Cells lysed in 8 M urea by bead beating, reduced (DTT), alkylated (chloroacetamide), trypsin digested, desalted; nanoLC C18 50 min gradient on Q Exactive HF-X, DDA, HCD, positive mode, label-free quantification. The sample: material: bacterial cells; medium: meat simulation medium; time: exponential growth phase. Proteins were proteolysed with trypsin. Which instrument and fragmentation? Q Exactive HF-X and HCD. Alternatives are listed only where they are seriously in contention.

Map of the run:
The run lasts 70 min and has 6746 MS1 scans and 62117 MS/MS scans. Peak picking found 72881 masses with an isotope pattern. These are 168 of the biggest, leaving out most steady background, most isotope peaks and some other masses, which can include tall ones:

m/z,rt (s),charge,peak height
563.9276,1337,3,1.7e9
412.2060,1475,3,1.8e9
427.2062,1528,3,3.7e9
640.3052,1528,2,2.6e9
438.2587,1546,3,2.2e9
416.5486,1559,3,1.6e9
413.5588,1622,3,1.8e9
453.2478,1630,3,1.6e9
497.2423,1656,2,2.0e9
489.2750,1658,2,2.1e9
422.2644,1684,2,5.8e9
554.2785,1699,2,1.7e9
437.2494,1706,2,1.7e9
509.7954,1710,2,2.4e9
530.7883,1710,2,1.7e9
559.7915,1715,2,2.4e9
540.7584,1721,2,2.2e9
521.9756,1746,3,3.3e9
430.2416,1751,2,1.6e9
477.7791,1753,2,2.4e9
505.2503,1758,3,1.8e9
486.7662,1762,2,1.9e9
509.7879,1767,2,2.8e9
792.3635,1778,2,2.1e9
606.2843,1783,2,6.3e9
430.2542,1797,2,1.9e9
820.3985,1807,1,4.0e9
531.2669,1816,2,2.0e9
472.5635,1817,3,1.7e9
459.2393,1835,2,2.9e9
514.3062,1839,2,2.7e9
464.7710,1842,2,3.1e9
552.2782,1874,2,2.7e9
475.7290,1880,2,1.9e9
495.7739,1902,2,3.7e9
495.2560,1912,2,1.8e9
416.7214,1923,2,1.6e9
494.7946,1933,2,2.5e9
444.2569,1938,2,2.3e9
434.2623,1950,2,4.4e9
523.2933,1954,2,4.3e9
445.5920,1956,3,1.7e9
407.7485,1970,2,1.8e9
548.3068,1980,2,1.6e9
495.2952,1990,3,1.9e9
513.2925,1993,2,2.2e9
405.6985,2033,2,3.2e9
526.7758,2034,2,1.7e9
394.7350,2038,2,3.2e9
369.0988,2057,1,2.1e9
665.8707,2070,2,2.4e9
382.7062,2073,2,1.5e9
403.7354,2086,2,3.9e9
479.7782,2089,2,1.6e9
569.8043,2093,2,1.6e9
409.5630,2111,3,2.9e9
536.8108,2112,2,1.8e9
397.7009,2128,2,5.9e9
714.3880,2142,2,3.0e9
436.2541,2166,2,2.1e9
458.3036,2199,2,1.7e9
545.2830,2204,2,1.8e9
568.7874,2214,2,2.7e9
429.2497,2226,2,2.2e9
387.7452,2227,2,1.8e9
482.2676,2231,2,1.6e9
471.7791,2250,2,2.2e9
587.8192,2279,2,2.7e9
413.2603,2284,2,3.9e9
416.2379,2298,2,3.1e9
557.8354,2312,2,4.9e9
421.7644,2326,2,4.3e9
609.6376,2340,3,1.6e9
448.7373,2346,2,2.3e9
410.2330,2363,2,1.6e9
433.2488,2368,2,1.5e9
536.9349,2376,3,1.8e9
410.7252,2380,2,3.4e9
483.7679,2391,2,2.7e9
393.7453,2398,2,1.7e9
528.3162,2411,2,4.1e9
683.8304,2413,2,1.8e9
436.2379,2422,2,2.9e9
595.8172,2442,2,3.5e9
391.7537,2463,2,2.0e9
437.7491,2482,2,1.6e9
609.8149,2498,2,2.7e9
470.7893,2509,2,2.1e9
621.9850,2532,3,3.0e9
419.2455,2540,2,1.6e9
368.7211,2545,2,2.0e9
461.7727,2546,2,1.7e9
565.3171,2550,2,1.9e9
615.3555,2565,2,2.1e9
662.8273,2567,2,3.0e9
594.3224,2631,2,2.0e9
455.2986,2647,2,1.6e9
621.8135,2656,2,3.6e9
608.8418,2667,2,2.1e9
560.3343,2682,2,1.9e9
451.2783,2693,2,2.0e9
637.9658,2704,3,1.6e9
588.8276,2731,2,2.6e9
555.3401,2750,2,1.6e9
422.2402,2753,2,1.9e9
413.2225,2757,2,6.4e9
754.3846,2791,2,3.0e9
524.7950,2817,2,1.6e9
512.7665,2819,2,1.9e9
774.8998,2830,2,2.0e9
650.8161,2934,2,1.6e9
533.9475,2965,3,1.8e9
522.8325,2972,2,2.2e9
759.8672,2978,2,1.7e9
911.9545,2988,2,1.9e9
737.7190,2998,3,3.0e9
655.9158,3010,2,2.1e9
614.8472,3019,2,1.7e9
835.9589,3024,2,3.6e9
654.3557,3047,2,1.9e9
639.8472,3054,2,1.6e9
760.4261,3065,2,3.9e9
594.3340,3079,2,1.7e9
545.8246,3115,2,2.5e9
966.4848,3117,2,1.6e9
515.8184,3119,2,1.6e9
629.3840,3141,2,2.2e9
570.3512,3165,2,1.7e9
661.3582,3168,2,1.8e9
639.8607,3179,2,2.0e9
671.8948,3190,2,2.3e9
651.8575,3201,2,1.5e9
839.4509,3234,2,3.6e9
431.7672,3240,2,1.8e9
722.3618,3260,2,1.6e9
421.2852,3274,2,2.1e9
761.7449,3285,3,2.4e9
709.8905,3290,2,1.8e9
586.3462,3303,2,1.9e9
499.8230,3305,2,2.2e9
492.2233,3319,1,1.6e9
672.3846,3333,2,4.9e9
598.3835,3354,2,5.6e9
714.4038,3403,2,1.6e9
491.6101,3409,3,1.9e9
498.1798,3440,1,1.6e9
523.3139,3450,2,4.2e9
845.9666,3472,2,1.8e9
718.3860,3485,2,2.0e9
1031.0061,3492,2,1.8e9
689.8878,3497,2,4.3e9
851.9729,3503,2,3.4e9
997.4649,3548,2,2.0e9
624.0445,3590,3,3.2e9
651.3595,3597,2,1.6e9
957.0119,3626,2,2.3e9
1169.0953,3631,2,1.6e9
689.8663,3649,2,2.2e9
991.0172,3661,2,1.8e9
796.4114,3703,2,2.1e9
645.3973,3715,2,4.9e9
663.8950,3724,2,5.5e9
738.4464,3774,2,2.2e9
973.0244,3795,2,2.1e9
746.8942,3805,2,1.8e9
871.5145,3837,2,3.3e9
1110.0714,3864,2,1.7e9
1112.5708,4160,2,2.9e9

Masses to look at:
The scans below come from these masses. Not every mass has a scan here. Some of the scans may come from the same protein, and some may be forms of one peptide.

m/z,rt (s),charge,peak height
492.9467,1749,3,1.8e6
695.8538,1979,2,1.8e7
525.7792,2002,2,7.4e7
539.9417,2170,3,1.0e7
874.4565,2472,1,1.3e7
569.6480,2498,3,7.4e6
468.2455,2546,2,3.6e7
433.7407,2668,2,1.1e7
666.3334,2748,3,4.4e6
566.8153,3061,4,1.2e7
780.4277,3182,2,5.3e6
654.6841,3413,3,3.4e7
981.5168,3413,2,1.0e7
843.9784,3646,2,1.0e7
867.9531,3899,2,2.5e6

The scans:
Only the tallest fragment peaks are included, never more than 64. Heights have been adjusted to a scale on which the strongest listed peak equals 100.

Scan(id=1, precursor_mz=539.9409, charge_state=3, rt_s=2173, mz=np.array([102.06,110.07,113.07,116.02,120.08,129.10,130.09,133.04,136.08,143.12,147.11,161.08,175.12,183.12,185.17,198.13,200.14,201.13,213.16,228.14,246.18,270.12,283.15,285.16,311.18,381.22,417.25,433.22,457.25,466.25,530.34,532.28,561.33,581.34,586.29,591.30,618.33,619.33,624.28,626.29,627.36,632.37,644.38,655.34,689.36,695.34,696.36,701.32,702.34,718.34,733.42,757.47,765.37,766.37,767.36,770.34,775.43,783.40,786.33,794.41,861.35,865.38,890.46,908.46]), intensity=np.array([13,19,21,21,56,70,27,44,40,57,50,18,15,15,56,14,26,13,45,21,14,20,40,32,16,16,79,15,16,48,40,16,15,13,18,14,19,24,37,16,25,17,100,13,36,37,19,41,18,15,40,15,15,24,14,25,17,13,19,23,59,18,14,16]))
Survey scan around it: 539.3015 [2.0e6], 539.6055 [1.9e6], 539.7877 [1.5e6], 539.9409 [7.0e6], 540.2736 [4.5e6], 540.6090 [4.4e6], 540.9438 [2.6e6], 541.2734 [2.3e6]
Ions assigned: y1 147.11 | y2 246.18 | y4 417.25 | y5 530.34 | y6 644.38 | y7 757.47 | b2 200.14 | b4 457.25 | b5 586.29 | b6 701.32 | b7 861.35 | y1-H2O 129.10 | y1-NH3 130.09 | y6-NH3 627.36 | b2-NH3 183.12 | b3-H2O 311.18 | int(NIG) 285.16 | imm. E 102.06 | imm. C(cam) 133.04
ID: KAEQEDC[Carbamidomethyl]INIGNVK (prob. 0.99)

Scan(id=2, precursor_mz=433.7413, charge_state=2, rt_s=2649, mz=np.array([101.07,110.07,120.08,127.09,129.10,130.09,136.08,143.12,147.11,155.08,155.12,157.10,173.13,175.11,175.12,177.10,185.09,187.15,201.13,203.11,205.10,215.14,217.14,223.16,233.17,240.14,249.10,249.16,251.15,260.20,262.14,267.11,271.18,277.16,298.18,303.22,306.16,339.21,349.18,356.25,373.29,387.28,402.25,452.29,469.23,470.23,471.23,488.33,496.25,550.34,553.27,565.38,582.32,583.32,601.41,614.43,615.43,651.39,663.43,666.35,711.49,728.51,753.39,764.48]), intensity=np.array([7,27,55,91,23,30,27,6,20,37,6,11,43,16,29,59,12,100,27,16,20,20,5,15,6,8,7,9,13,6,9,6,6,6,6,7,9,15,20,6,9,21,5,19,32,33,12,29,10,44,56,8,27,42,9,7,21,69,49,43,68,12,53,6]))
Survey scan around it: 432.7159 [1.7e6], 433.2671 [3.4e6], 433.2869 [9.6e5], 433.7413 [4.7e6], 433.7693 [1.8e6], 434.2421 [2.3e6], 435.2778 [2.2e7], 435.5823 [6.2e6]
Ions assigned: y1 147.11 | y2 262.14 | y3 349.18 | y4 496.25 | y5 553.27 | y6 666.35 | y7 753.39 | b2 201.13 | y1-H2O 129.10 | y1-NH3 130.09 | a2 173.13 | imm. F 120.08
ID: LSIGFSDK (prob. 0.99)
Likely interfering peptide: TLYTVIR (2+), giving y1 175.12 | b2 215.14 | y3 387.28 | y4 488.33 | y5 651.39 | y6 764.48

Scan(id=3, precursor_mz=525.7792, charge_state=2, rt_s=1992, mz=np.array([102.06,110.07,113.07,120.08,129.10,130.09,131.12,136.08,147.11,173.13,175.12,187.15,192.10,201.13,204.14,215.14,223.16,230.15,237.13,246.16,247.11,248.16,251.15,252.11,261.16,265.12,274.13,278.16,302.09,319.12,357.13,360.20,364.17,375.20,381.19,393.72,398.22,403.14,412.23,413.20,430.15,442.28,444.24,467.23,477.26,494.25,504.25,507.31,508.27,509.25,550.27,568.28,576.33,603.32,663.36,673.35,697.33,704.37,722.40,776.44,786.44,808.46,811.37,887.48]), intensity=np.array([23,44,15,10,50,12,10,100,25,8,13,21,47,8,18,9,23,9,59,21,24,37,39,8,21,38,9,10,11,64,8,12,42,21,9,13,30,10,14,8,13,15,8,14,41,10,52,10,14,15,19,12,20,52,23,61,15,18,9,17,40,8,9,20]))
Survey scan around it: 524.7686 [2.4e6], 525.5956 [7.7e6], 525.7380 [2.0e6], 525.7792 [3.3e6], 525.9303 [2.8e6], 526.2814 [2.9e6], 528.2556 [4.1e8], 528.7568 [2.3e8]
Ions assigned: y1 147.11 | y2 261.16 | y3 398.22 | y5 673.35 | y6 786.44 | y6^2+ 393.72 | y7 887.48 | y7^2+ 444.24 | b2 265.12 | y1-H2O 129.10 | y1-NH3 130.09 | y3-NH3 381.19 | y4-H2O 508.27 | y4-NH3 509.25 | b2-H2O 247.11 | b3-H2O 360.20 | a2 237.13 | int(FQH) 413.20 | imm. H 110.07 | imm. F 120.08 | imm. Y 136.08
ID: YTIFQHNK (prob. 0.99)

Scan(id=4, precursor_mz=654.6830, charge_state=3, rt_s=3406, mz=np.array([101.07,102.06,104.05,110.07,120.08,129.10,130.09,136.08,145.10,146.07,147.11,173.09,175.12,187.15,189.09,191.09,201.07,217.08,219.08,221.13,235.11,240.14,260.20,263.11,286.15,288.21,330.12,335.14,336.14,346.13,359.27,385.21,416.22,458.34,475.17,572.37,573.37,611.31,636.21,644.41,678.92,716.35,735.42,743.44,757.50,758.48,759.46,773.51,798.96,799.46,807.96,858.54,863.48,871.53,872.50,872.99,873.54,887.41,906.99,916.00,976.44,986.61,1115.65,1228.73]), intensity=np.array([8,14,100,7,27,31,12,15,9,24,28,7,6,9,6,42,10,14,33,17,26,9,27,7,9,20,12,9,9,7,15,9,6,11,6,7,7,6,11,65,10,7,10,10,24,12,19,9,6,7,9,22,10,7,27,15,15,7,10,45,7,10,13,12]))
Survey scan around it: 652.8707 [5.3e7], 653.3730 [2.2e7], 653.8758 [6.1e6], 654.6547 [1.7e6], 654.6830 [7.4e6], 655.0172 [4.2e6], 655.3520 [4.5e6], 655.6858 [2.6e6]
Ions assigned: y1 147.11 | y2 260.20 | y3 359.27 | y4 458.34 | y6 644.41 | y7 757.50 | y8 858.54 | y9 986.61 | y10 1115.65 | y11 1228.73 | y12^2+ 678.92 | y13^2+ 743.44 | y14^2+ 807.96 | y16^2+ 916.00 | b2 219.08 | b8 976.44 | y1-H2O 129.10 | y1-NH3 130.09 | y14-H2O^2+ 798.96 | y14-NH3^2+ 799.46 | y15-H2O^2+ 863.48 | y16-H2O^2+ 906.99 | b2-H2O 201.07 | b3-H2O 330.12 | a2 191.09 | int(SE-CO) 189.09 | int(SE) 217.08 | int(GEV) 286.15 | int(SEE) 346.13 | int(GEVV) 385.21 | int(SEEE) 475.17 | imm. Q 101.07 | imm. E 102.06 | imm. M 104.05
ID: MSEEEKLEQTIGEVVIK (prob. 0.99)

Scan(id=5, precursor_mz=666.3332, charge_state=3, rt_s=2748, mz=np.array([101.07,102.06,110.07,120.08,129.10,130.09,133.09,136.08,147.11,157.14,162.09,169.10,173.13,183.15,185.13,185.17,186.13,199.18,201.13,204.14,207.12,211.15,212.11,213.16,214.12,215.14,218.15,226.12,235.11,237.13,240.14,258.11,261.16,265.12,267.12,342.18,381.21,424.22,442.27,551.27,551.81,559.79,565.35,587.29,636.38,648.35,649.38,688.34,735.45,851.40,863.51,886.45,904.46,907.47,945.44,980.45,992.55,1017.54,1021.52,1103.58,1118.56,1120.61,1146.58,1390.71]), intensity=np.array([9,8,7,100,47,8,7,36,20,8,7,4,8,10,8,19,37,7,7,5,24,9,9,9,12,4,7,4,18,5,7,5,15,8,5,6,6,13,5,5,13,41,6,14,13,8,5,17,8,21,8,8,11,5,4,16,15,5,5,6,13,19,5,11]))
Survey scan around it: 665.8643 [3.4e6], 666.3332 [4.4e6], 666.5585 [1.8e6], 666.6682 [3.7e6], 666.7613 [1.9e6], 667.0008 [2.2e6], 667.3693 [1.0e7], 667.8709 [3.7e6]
Ions assigned: y1 147.11 | y2 261.16 | y3 424.22 | y4 587.29 | y5 688.34 | y6 851.40 | y7 980.45 | y11 1390.71 | b2 235.11 | b8 904.46 | b9 1017.54 | b10 1146.58 | y1-H2O 129.10 | y1-NH3 130.09 | a2 207.12 | int(LS-CO) 173.13 | int(PL-CO) 183.15 | int(LS) 201.13 | int(PL) 211.15 | int(YT-CO) 237.13 | int(YT) 265.12 | imm. E 102.06 | imm. F 120.08 | imm. Y 136.08
ID: FSDEKPLSIEYTYYNK (prob. 0.99)

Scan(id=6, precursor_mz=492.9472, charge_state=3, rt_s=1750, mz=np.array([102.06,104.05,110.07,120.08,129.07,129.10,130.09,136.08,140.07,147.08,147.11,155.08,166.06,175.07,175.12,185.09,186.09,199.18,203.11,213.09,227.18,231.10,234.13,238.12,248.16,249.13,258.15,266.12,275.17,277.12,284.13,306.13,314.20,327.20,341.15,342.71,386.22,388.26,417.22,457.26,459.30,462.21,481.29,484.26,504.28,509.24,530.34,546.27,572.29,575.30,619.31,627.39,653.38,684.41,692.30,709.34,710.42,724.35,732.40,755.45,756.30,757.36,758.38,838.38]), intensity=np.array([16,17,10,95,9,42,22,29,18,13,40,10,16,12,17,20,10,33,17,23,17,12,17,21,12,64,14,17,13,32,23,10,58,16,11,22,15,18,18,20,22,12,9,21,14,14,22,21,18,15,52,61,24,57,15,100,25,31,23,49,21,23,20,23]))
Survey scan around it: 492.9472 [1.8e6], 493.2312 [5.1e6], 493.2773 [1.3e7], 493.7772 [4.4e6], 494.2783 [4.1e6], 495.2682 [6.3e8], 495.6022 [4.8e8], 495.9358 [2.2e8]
Ions assigned: none
ID: no confident match

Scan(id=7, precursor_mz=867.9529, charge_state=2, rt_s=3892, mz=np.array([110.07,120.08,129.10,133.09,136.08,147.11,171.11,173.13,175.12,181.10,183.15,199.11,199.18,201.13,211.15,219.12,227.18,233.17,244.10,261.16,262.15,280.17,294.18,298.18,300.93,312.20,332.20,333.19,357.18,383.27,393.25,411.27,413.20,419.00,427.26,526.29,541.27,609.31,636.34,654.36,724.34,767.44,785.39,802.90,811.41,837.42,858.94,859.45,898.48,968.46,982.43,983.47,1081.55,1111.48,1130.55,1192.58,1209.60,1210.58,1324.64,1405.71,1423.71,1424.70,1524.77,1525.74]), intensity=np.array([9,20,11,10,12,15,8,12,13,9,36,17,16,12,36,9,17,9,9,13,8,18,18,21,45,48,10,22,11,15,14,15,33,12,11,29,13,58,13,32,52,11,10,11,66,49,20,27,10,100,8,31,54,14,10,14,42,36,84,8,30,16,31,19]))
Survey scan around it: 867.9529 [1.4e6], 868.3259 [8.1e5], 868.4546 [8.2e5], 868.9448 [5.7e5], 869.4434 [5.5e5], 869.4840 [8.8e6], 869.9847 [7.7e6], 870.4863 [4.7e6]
Ions assigned: y1 175.12 | y2 262.15 | y3 333.19 | y5 609.31 | y6 724.34 | y7 837.42 | y8 968.46 | y9 1081.55 | y10 1209.60 | y11 1324.64 | y12 1423.71 | y13 1524.77 | y14^2+ 811.41 | b2 211.15 | b3 312.20 | b4 411.27 | b5 526.29 | b6 654.36 | b7 767.44 | b8 898.48 | y10-NH3 1192.58 | y12-H2O 1405.71 | y14-NH3^2+ 802.90 | b3-H2O 294.18 | b4-H2O 393.25 | b6-H2O 636.34 | a2 183.15 | a4 383.27 | parent-H2O^2+ 858.94 | int(PT-CO) 171.11 | int(TV-CO) 173.13 | int(PT-H2O) 181.10 | int(PT) 199.11 | int(TV) 201.13 | int(DQ) 244.10 | int(PTV-H2O) 280.17 | int(PTV) 298.18 | int(DQL) 357.18 | int(PTVDQ) 541.27 | imm. F 120.08
ID: LPTVDQLMIDFEASR (prob. 0.99)

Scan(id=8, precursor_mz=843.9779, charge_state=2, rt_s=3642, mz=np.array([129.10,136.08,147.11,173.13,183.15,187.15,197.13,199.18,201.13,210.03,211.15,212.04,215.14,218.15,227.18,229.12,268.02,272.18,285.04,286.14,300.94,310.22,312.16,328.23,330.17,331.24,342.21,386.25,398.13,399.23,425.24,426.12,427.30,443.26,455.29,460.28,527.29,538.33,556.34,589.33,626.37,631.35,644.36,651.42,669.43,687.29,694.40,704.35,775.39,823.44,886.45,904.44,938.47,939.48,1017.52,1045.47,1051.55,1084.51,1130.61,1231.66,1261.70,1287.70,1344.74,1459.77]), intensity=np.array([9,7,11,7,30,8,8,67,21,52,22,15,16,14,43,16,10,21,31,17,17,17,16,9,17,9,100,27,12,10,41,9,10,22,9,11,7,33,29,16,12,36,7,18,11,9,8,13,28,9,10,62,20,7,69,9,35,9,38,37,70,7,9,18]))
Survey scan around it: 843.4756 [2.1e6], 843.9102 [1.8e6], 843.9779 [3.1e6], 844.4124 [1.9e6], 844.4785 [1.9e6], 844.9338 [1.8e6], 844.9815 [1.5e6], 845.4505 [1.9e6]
Ions assigned: y1 147.11 | y2 218.15 | y3 331.24 | y4 460.28 | y5 589.33 | y6 704.35 | y7 775.39 | y8 904.44 | y9 1017.52 | y10 1130.61 | y11 1231.66 | y12 1344.74 | y13 1459.77 | b2 227.18 | b3 342.21 | b4 455.29 | b5 556.34 | b6 669.43 | y1-H2O 129.10 | y2-NH3 201.13 | y4-NH3 443.26 | b5-H2O 538.33 | b6-H2O 651.42 | a2 199.18 | a4 427.30 | int(LT-CO) 187.15 | int(LT-H2O) 197.13 | int(LT) 215.14 | int(LD) 229.12 | int(LTL-H2O) 310.22 | int(DLT-H2O) 312.16 | int(LTL) 328.23 | int(DLT) 330.17
ID: LLDLTLIEADEELAK with an M+1 precursor (prob. 0.99)

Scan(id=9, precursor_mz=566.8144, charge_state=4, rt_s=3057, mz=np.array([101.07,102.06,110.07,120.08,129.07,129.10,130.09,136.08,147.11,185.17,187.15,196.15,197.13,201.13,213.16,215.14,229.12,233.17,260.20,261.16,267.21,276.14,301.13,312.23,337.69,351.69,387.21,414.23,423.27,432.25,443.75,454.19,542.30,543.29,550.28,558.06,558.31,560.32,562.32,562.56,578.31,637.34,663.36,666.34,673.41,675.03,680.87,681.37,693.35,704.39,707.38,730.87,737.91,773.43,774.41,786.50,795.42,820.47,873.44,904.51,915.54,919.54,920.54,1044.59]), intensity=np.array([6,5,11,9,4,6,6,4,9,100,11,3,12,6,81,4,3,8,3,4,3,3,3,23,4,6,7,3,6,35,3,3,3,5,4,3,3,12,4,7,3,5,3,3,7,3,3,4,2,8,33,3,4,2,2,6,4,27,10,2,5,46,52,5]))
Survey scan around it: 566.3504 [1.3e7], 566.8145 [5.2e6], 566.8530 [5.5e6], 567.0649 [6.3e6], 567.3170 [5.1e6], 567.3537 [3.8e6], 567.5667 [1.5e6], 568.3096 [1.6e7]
Ions assigned: y1 147.11 | y2 260.20 | y3 423.27 | y4 560.32 | y5 673.41 | y6 786.50 | y7 915.54 | y8 1044.59 | y10^2+ 637.34 | y11^2+ 680.87 | y17^3+ 675.03 | b8 904.51 | y1-H2O 129.10 | y1-NH3 130.09 | y9-NH3^2+ 578.31 | b6-H2O^2+ 351.69 | b7-H2O 773.43 | b7-NH3 774.41 | b7-H2O^2+ 387.21 | b8-H2O^2+ 443.75 | b12-H2O^2+ 666.34 | b13-H2O^2+ 730.87 | a1 101.07 | parent-H2O^4+ 562.32 | parent-NH3^4+ 562.56 | imm. E 102.06 | imm. H 110.07 | imm. Y 136.08
ID: QIINNHAISTQEELLHYLK (prob. 0.99)
Likely interfering peptide: VIVLFQPSTK (2+), giving b2 213.16 | b3 312.23 | y4 432.25 | y6 707.38 | y7 820.47 | y8 919.54

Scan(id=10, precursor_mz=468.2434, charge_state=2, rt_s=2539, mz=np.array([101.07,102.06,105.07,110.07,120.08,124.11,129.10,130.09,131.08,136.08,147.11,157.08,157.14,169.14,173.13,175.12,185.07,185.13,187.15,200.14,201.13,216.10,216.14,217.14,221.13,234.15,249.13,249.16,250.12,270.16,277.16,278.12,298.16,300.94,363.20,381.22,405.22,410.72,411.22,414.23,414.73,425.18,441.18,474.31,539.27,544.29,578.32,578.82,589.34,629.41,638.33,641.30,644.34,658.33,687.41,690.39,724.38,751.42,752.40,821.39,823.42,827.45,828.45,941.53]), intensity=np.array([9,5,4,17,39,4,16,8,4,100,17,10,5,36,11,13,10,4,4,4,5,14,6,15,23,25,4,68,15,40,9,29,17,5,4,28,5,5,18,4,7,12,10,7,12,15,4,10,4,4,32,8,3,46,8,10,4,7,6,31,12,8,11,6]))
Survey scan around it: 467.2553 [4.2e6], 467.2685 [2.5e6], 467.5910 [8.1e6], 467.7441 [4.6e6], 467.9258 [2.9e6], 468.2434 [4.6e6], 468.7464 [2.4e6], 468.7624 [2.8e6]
Ions assigned: y1 147.11 | y2 234.15 | y3 381.22 | y4 544.29 | y5 658.33 | y6 821.39 | b2 277.16 | y1-H2O 129.10 | y1-NH3 130.09 | y2-H2O 216.14 | y5-NH3 641.30 | a2 249.16 | int(YN-CO) 250.12 | int(YN) 278.12 | int(YNY) 441.18 | imm. F 120.08 | imm. Y 136.08
ID: LYNYFSK with an M+1 precursor (prob. 0.99)

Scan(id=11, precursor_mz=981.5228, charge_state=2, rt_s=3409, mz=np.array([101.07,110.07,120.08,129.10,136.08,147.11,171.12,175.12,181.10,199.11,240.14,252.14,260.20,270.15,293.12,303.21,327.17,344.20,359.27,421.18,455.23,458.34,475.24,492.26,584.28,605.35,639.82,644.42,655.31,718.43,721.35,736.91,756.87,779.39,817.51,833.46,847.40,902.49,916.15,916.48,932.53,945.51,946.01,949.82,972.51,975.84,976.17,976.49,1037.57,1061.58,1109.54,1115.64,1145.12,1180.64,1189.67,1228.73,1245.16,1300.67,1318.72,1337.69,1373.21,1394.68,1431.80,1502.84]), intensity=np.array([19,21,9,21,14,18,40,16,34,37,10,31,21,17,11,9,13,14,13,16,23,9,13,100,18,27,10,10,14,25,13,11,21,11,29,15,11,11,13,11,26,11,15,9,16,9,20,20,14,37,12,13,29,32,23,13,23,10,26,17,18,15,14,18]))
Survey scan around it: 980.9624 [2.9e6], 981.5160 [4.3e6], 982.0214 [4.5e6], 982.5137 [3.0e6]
The same neutral mass as scan 4, at another charge and at about the same time. Recurring here: scan 4's y1, y2, y3, y4, y10 and y11.
Ions assigned: y1 147.11 | y2 260.20 | y3 359.27 | y4 458.34 | y10 1115.64 | y11 1228.73 | b7 847.40 | y1-H2O 129.10 | parent-H2O^2+ 972.51 | imm. Q 101.07
ID: MSEEEKLEQTIGEVVIK (prob. 0.90)

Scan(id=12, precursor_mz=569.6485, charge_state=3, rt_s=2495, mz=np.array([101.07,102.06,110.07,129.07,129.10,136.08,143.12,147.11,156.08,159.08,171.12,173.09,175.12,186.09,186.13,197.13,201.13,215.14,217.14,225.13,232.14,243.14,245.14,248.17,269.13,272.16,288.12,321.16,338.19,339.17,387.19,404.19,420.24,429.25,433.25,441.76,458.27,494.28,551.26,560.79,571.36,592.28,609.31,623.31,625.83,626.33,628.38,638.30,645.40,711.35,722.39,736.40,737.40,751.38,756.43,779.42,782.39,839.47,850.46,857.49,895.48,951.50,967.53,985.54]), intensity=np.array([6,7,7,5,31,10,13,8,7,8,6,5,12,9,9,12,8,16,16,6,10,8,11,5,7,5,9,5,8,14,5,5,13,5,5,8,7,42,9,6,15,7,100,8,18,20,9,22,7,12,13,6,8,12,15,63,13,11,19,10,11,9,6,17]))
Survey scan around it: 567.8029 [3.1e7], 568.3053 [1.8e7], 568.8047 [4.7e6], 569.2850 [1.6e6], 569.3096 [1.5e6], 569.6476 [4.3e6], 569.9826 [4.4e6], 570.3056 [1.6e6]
Ions assigned: none
ID: none found

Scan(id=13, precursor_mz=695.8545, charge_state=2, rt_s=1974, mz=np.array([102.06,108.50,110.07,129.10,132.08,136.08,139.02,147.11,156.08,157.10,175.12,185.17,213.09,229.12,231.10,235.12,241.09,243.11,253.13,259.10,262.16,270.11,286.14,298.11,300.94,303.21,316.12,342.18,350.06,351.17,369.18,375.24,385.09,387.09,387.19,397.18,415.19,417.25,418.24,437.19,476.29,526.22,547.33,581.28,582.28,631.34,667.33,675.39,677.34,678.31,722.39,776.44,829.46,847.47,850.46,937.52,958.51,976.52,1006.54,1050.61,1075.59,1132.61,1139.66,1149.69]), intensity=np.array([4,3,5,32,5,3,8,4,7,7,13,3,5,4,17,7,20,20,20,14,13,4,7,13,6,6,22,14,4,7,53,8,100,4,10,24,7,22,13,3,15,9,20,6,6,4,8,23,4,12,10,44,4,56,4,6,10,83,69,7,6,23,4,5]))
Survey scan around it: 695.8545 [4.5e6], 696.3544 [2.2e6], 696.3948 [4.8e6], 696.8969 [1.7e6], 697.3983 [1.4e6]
Ions assigned: y1 175.12 | y2 262.16 | y3 375.24 | y4 476.29 | y5 547.33 | y6 675.39 | y7 776.44 | y8 847.47 | y9 976.52 | y10 1075.59 | y11 1132.61 | y12^2+ 631.34 | b2 259.10 | b3 316.12 | b4 415.19 | y8-H2O 829.46 | y9-H2O 958.51 | b2-H2O 241.09 | b3-H2O 298.11 | b4-H2O 397.18 | b5-H2O 526.22 | a1 102.06 | a2 231.10 | a4 387.19 | int(GV-CO) 129.10 | int(GV) 157.10 | int(VE) 229.12 | int(EGV) 286.14
ID: EEGVEATQATISR (prob. 0.99)

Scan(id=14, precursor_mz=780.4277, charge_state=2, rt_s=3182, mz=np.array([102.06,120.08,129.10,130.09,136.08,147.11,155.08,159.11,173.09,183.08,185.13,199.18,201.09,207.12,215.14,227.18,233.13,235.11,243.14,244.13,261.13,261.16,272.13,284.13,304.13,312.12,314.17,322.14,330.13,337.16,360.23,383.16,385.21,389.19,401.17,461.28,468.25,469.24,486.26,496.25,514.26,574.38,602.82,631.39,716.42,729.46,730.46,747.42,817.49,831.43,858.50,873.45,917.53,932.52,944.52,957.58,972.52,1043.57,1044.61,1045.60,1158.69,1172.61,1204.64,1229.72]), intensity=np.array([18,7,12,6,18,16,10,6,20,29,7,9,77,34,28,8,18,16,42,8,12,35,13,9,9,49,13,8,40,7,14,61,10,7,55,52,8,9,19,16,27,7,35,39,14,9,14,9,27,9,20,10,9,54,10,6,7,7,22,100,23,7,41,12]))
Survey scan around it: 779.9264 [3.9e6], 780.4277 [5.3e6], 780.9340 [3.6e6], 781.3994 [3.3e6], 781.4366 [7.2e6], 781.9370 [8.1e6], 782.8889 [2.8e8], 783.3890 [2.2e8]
Ions assigned: y1 147.11 | y2 261.16 | y3 360.23 | y4 461.28 | y6 631.39 | y7 730.46 | y8 817.49 | y9 932.52 | y10 1045.60 | y11 1158.69 | y12 1229.72 | b2 201.09 | b3 330.13 | b4 401.17 | b5 514.26 | y1-H2O 129.10 | y1-NH3 130.09 | y2-NH3 244.13 | b2-H2O 183.08 | b3-H2O 312.12 | b4-H2O 383.16 | b5-H2O 496.25 | a1 102.06 | a2 173.09 | a5 486.26 | int(AI) 185.13 | int(IL-CO) 199.18 | int(IT) 215.14 | int(IL) 227.18 | int(AEA) 272.13 | int(EAI) 314.17 | int(AEAI) 385.21
ID: EAEAILDSVGITVNK with an M+1 precursor (prob. 0.90)

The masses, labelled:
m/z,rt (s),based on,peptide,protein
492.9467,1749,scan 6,unknown,-
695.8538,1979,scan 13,EEGVEATQATISR,argR
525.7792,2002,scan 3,YTIFQHNK,argR
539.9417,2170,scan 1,KAEQEDC[Carbamidomethyl]INIGNVK,GntR family transcriptional regulator (A0A2R7ZR47)
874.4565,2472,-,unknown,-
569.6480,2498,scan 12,unknown,-
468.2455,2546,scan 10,LYNYFSK with an M+1 precursor,argR
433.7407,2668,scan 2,LSIGFSDK,GntR family transcriptional regulator (A0A2R7ZR47)
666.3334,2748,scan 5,FSDEKPLSIEYTYYNK,GntR family transcriptional regulator (A0A2R7ZR47)
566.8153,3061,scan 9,QIINNHAISTQEELLHYLK,argR
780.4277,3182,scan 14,EAEAILDSVGITVNK with an M+1 precursor,glyA
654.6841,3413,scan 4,MSEEEKLEQTIGEVVIK,argR
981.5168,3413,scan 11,MSEEEKLEQTIGEVVIK,argR
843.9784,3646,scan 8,LLDLTLIEADEELAK with an M+1 precursor,GntR family transcriptional regulator (A0A2R7ZR47)
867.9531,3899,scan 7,LPTVDQLMIDFEASR,GntR family transcriptional regulator (A0A2R7ZR47)

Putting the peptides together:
- Scans 1, 2, 5, 7 and 8: 5 peptides of GntR family transcriptional regulator (CKN69_03275, A0A2R7ZR47). These scans cover residues 26-40, 68-81, 96-110, 128-143 and 168-175 of its 234 residues.
- Scans 3, 4, 9, 10, 11 and 13: 5 peptides of Arginine repressor (argR, A0A2R7ZZ43). These scans cover residues 12-43, 62-86 and 141-147 of its 151 residues.